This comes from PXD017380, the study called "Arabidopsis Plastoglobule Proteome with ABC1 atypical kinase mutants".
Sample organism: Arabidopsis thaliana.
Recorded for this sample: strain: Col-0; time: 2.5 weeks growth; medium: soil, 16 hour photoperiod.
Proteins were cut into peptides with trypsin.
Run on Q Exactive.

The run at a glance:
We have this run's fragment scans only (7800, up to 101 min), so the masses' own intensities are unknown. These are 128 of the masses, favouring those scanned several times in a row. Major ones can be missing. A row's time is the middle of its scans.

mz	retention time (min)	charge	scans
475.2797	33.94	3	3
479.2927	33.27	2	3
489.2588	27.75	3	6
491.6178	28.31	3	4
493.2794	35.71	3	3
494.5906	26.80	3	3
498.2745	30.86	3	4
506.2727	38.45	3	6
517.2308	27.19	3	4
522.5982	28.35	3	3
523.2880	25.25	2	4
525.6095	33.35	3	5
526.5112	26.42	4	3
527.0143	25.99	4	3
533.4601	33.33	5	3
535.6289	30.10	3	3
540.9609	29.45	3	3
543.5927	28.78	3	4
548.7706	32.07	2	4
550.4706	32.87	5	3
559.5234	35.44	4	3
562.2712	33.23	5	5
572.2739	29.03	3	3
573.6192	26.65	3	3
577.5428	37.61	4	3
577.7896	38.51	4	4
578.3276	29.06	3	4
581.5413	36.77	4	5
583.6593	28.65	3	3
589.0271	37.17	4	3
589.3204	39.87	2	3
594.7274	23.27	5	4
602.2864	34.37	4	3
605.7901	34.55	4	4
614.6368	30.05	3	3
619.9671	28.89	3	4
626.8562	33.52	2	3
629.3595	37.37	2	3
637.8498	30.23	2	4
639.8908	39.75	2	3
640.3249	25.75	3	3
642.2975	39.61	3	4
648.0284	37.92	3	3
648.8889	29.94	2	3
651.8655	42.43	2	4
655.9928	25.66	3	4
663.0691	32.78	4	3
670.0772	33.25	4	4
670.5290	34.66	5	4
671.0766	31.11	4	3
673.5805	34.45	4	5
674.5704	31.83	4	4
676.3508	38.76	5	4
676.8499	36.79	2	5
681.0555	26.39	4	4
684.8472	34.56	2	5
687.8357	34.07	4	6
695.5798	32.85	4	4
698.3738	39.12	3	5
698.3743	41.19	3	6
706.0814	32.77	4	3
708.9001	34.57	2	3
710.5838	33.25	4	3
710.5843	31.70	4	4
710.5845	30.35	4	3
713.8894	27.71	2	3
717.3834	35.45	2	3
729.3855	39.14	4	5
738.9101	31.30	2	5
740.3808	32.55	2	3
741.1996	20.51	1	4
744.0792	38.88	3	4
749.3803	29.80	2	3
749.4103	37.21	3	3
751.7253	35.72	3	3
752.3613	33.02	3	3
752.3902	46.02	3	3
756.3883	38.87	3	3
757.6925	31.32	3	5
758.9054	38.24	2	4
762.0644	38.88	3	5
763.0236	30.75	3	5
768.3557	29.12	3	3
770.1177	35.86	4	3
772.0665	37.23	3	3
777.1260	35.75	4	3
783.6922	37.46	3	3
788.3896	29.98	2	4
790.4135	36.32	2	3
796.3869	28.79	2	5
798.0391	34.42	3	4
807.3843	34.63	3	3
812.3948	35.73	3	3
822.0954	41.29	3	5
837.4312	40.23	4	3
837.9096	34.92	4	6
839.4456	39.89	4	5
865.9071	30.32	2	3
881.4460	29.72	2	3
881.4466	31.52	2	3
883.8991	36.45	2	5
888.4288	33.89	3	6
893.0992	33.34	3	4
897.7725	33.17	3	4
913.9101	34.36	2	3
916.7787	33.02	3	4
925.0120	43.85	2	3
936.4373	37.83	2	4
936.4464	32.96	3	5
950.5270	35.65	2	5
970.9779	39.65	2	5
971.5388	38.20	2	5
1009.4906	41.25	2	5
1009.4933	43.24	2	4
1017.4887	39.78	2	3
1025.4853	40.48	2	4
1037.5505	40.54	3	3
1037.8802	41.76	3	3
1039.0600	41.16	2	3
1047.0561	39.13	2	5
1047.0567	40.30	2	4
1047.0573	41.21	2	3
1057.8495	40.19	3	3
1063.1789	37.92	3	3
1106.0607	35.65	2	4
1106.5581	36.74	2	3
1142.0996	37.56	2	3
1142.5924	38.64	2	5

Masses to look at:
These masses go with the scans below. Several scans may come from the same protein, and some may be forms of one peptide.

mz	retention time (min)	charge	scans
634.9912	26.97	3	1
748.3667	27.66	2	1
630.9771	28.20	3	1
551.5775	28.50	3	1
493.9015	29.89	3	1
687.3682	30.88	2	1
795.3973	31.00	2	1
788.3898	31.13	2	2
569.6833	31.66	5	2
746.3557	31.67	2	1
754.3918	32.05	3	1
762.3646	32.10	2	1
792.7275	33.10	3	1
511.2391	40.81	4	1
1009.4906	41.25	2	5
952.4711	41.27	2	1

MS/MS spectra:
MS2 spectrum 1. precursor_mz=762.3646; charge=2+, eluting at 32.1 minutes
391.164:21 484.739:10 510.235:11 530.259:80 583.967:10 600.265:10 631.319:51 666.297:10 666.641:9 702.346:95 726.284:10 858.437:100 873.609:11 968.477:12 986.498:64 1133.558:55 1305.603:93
Labelled peaks: 530.26 (y(4)); 702.35 (y(6)); 858.44 (y(7)); 986.50 (y(8)); 1133.56 (y(9)); 1305.60 (y(11)); 391.16 (b(4)); 666.30 (b(6)); 968.48 (y(8)-18)
Best match: AFGDFQK(fo)ATPEER
Confidence in the match: probable
Alternative assignments: none in contention

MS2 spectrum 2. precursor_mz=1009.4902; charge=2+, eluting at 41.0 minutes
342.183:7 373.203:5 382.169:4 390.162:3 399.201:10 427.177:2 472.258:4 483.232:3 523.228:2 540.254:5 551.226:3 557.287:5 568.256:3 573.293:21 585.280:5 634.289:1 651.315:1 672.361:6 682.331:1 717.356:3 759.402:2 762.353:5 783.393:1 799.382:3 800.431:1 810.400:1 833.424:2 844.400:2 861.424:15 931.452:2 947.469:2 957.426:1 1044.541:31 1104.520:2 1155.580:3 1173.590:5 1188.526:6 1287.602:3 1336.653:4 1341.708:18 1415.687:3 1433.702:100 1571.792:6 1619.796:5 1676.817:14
Labelled peaks: 573.29 (y(5)); 672.36 (y(6)); 800.43 (y(7)); 1044.54 (y(9)); 1173.59 (y(10)); 1336.65 (y(11)); 1433.70 (y(12)); 717.36 (y(12)^2); 1619.80 (y(13)); 810.40 (y(13)^2); 1676.82 (y(14)); 342.18 (b(3)); 399.20 (b(4)); 585.28 (b(5)); 682.33 (b(6)); 783.39 (y(7)-17); 1155.58 (y(10)-18); 1415.69 (y(12)-18); 382.17 (b(4)-17); 568.26 (b(5)-17); 957.43 (b(8)-17); 557.29 (a(5)); 472.26 (int(PFQV)); 634.29 (int(PYEPF)); 762.35 (int(PYEPFQ))
Best match: NNLGWPYEPFQVPDDVK
Confidence in the match: secure
Alternative assignments: none in contention

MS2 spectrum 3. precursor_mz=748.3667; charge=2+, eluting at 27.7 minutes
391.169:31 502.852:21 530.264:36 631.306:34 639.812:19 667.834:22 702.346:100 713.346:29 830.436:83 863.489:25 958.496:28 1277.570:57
Relative to scan 1, the neutral mass is about 28.00 Da lighter. Recurring here: that scan's b(4), y(4) and y(6). Shifted by that mass: that scan's y(7) to 830.44, y(8) to 958.50.
Labelled peaks: 530.26 (y(4)); 631.31 (y(5)); 702.35 (y(6)); 830.44 (y(7)); 958.50 (y(8)); 391.17 (b(4))
Best match: AFGDFQKATPEER
Confidence in the match: secure
Alternative assignments: none in contention

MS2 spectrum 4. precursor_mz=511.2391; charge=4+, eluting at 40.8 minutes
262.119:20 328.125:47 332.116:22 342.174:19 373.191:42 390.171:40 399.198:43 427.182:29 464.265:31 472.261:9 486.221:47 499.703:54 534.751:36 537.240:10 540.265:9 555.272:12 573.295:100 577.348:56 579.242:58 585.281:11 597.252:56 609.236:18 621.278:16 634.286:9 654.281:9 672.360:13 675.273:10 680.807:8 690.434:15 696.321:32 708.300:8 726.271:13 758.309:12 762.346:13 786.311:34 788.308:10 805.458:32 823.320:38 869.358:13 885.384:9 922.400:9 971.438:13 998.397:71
Compared with scan 2, this peptide measures about 23.96 Da heavier. Shared peaks include scan 2's b(3), b(4) and b(5). Shifted by that mass: that scan's y(5) to 597.25, y(6) to 696.32.
Labelled peaks: 597.25 (y(5)); 696.32 (y(6)); 971.44 (y(8)); 486.22 (y(8)^2); 534.75 (y(9)^2); 680.81 (y(11)^2); 342.17 (b(3)); 399.20 (b(4)); 585.28 (b(5)); 579.24 (y(5)-18); 373.19 (int(PFQ)); 634.29 (int(PYEPF)); 762.35 (int(PYEPFQ))
Best match: NNLGWPYEPFQVPDDVK + an aluminium ion in place of three protons (+23.958 Da) (site open)
Confidence in the match: probable
Alternative assignments: none in contention

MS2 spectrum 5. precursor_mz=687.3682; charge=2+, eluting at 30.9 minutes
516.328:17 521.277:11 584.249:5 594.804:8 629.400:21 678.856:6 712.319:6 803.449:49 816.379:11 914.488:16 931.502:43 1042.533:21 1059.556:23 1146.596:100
Labelled peaks: 629.40 (y(6)); 803.45 (y(7)); 931.50 (y(8)); 1059.56 (y(9)); 1146.60 (y(10)); 914.49 (y(8)-17); 1042.53 (y(9)-17); 678.86 (precursor-17^2)
Best match: NLSQQC(pam)LNALAK
Confidence in the match: uncertain
Alternative assignments: none in contention

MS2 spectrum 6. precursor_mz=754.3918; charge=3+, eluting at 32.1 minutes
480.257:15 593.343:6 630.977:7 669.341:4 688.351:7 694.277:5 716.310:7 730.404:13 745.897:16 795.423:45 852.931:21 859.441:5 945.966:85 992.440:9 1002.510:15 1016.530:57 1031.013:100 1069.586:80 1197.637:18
Labelled peaks: 480.26 (y(4)); 593.34 (y(5)); 730.40 (y(6)); 859.44 (y(7)); 1069.59 (y(9)); 1197.64 (y(10)); 795.42 (y(14)^2); 852.93 (y(15)^2); 945.97 (y(17)^2); 1002.51 (y(18)^2); 1031.01 (y(19)^2)
Best match: SIGLGEDGPTHQPIEHIASFR
Confidence in the match: probable
Alternative assignments: none in contention

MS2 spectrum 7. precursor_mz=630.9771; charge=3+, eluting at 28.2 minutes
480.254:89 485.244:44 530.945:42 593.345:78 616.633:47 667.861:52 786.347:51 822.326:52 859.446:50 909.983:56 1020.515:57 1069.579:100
Relative to scan 6, the neutral mass is about 370.24 Da lighter. The peaks in common include scan 6's y(4), y(5), y(7) and y(9).
Labelled peaks: 480.25 (y(4)); 593.35 (y(5)); 859.45 (y(7)); 1069.58 (y(9)); 667.86 (y(11)^2); 822.33 (b(8))
Best match: GEDGPTHQPIEHIASFR
Confidence in the match: probable
Alternative assignments: none in contention

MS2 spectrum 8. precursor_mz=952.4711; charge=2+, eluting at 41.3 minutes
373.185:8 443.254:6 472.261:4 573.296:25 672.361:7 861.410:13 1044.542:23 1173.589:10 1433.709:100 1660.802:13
Against scan 2, the neutral mass is about 114.04 Da lighter. Shared peaks include scan 2's y(5), y(6), y(9), y(10) and y(12).
Labelled peaks: 573.30 (y(5)); 672.36 (y(6)); 1044.54 (y(9)); 1173.59 (y(10)); 1433.71 (y(12)); 472.26 (int(PFQV))
Best match: NLGWPYEPFQVPDDVK
Confidence in the match: probable
Alternative assignments: none in contention

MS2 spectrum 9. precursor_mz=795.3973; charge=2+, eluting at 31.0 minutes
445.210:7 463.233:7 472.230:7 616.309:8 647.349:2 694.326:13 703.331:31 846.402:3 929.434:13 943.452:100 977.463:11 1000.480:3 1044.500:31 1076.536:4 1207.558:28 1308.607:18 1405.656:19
Labelled peaks: 616.31 (y(6)); 703.33 (y(7)); 846.40 (y(8)); 943.45 (y(9)); 472.23 (y(9)^2); 1044.50 (y(10)); 1207.56 (y(11)); 1308.61 (y(12)); 1405.66 (y(13)); 647.35 (b(6)); 445.21 (y(4)-17); 694.33 (y(13)-18^2)
Best match: ALPTYTPE(me)SPGDATR
Confidence in the match: probable
Alternative assignments: none in contention

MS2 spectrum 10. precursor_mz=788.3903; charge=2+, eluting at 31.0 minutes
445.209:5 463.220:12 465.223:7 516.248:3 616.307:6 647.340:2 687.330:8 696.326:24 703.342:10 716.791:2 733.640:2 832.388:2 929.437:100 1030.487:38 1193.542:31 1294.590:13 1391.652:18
Against scan 9, the neutral mass is about 14.01 Da lighter. Recurring here: that scan's b(6), y(6) and y(7). Moved by the same mass, divided by the ion's charge: that scan's y(8) to 832.39, y(9) to 929.44, y(9)^2 to 465.22, y(10) to 1030.49, y(11) to 1193.54.
Labelled peaks: 616.31 (y(6)); 703.34 (y(7)); 832.39 (y(8)); 929.44 (y(9)); 465.22 (y(9)^2); 1030.49 (y(10)); 1193.54 (y(11)); 1294.59 (y(12)); 1391.65 (y(13)); 696.33 (y(13)^2); 647.34 (b(6)); 445.21 (y(4)-17); 687.33 (y(13)-18^2); 463.22 (int(PTYT))
Best match: ALPTYTPESPGDATR
Confidence in the match: secure
Alternative assignments: none in contention

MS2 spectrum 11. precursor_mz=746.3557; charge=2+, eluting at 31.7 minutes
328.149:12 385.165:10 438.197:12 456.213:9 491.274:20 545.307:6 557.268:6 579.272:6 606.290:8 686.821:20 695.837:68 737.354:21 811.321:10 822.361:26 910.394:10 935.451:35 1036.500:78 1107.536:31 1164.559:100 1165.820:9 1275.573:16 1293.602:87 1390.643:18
Labelled peaks: 606.29 (y(5)); 822.36 (y(7)); 935.45 (y(8)); 1036.50 (y(9)); 1107.54 (y(10)); 1164.56 (y(11)); 1293.60 (y(12)); 1390.64 (y(13)); 695.84 (y(13)^2); 328.15 (b(3)); 385.17 (b(4)); 456.21 (b(5)); 557.27 (b(6)); 1275.57 (y(12)-18); 686.82 (y(13)-18^2); 438.20 (b(5)-18); 737.35 (precursor-18^2)
Best match: TPEGATLESDWSAK
Confidence in the match: secure
Alternative assignments: none in contention

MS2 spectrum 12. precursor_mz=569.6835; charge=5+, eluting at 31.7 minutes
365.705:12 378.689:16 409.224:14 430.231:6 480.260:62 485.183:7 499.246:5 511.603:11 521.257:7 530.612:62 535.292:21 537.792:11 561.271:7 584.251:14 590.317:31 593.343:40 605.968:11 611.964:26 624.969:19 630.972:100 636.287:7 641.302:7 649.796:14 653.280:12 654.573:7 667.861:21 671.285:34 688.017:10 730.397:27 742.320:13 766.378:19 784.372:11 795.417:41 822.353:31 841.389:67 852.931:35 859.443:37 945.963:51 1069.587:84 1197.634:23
Against scan 6, this peptide measures about 583.23 Da heavier. Shared peaks include that scan's y(5), y(6), y(7), y(9), y(10), y(14)^2, y(15)^2 and y(17)^2.
Labelled peaks: 409.22 (y(3)); 480.26 (y(4)); 593.34 (y(5)); 730.40 (y(6)); 365.71 (y(6)^2); 859.44 (y(7)); 430.23 (y(7)^2); 1069.59 (y(9)); 535.29 (y(9)^2); 1197.63 (y(10)); 667.86 (y(11)^2); 511.60 (y(13)^3); 795.42 (y(14)^2); 530.61 (y(14)^3); 852.93 (y(15)^2); 611.96 (y(16)^3); 945.96 (y(17)^2); 630.97 (y(17)^3); 584.25 (b(5)); 671.29 (b(6)); 784.37 (b(7)); 841.39 (b(8)); 590.32 (y(10)-18^2); 653.28 (b(6)-18); 485.18 (int(MTHD))
Best match: VMTHDSIGLGEDGPTHQPIEHIASFR
Confidence in the match: secure
Alternative assignments: none in contention

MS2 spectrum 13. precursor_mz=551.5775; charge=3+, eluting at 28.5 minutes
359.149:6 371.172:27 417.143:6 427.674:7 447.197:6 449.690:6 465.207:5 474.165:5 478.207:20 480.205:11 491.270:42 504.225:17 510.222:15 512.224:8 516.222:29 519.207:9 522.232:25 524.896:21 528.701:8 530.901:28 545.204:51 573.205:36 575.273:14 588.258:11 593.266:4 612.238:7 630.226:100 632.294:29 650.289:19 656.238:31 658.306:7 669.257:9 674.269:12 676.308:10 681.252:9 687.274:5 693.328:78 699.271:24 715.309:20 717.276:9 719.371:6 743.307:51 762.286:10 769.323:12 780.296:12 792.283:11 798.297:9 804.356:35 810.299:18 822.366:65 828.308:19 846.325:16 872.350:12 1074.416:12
Labelled peaks: 491.27 (y(4)); 717.28 (y(6)); 359.15 (y(6)^2); 846.33 (y(7)); 480.21 (y(8)^2); 465.21 (b(4)); 522.23 (b(5)); 593.27 (b(6)); 612.24 (y(5)-18); 699.27 (y(6)-18); 828.31 (y(7)-18); 447.20 (b(4)-18); 504.23 (b(5)-18); 676.31 (b(7)-18)
Best match: HTPEGATLESDWSAK + an aluminium ion in place of three protons (+23.958 Da) (site open)
Confidence in the match: probable
Alternative assignments: none in contention

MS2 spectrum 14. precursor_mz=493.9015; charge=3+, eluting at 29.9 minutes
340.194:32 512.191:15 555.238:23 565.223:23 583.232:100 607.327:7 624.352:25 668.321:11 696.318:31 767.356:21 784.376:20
Labelled peaks: 340.19 (y(3)); 624.35 (y(6)); 784.38 (y(7)); 512.19 (b(5)); 583.23 (b(6)); 696.32 (b(7)); 607.33 (y(6)-17); 767.36 (y(7)-17); 565.22 (b(6)-18); 555.24 (a(6)); 668.32 (a(7))
Best match: EHGMGAIC(cam)NGIALH
Confidence in the match: probable
Alternative assignments: none in contention

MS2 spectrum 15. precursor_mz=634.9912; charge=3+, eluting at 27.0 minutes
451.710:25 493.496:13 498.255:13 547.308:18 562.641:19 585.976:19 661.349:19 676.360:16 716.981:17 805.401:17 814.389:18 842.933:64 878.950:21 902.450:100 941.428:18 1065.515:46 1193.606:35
Labelled peaks: 547.31 (y(5)); 676.36 (y(6)); 805.40 (y(7)); 902.45 (y(8)); 1065.52 (y(9)); 1193.61 (y(10)); 661.35 (y(11)^2); 842.93 (y(14)^2)
Best match: FAAYEKKYPEEASELK
Confidence in the match: secure
Alternative assignments: none in contention

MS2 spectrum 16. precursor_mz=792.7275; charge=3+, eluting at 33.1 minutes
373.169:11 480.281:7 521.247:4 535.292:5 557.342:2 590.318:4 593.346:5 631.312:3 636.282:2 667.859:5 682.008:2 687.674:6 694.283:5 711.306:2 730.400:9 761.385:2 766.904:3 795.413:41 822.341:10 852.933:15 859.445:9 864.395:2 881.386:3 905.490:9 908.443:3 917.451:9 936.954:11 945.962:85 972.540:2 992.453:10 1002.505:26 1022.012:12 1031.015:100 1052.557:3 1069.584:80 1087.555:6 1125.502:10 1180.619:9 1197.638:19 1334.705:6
Compared with scan 6, this peptide measures about 115.01 Da heavier. Shared peaks include scan 6's y(7), y(9), y(10), y(14)^2, y(15)^2, y(17)^2, y(18)^2 and y(19)^2.
Labelled peaks: 593.35 (y(5)); 730.40 (y(6)); 859.45 (y(7)); 972.54 (y(8)); 1069.58 (y(9)); 535.29 (y(9)^2); 1197.64 (y(10)); 1334.71 (y(11)); 667.86 (y(11)^2); 766.90 (y(13)^2); 795.41 (y(14)^2); 852.93 (y(15)^2); 917.45 (y(16)^2); 945.96 (y(17)^2); 1002.51 (y(18)^2); 1031.02 (y(19)^2); 1087.56 (y(20)^2); 373.17 (b(4)); 1052.56 (y(9)-17); 1180.62 (y(10)-17); 590.32 (y(10)-18^2); 908.44 (y(16)-18^2); 936.95 (y(17)-18^2); 1022.01 (y(19)-18^2)
Best match: DSIGLGEDGPTHQPIEHIASFR
Confidence in the match: secure
Alternative assignments: none in contention

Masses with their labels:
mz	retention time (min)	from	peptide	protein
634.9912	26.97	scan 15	FAAYEKKYPEEASELK	TKL-1
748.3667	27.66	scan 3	AFGDFQKATPEER	TKL-1
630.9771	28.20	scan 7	GEDGPTHQPIEHIASFR	TKL-1
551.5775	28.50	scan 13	HTPEGATLESDWSAK with an aluminium ion in place of three protons (+23.958 Da); the site is not settled	TKL-1
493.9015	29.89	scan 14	EHGMGAIC(cam)NGIALH	TKL-1 (or a close relative)
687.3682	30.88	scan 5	NLSQQC(pam)LNALAK (only a guess)	TKL-1 (or a close relative), if the peptide is right
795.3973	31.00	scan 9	ALPTYTPE(me)SPGDATR	TKL-1
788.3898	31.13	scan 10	ALPTYTPESPGDATR	TKL-1
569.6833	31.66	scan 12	VMTHDSIGLGEDGPTHQPIEHIASFR	TKL-1
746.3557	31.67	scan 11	TPEGATLESDWSAK	TKL-1
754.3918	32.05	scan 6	SIGLGEDGPTHQPIEHIASFR	TKL-1
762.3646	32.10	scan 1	AFGDFQK(fo)ATPEER	TKL-1
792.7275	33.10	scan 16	DSIGLGEDGPTHQPIEHIASFR	TKL-1
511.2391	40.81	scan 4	NNLGWPYEPFQVPDDVK plus an aluminium ion in place of three protons (+23.958 Da), site not determined	TKL-1
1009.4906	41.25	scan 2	NNLGWPYEPFQVPDDVK	TKL-1
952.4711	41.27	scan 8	NLGWPYEPFQVPDDVK	TKL-1

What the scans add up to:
- Scans 1, 2, 3, 4, 6, 7, 8, 9, 10, 11, 12, 13, 14, 15 and 16: 12 peptides of Transketolase-1, chloroplastic (TKL-1, Q8RWV0). These scans cover residues 354-370, 376-406, 420-434, 468-480, 488-501 and 536-561 of its 741 residues. 1 of the peptides could also come from a close relative. Scan 5 may belong here too.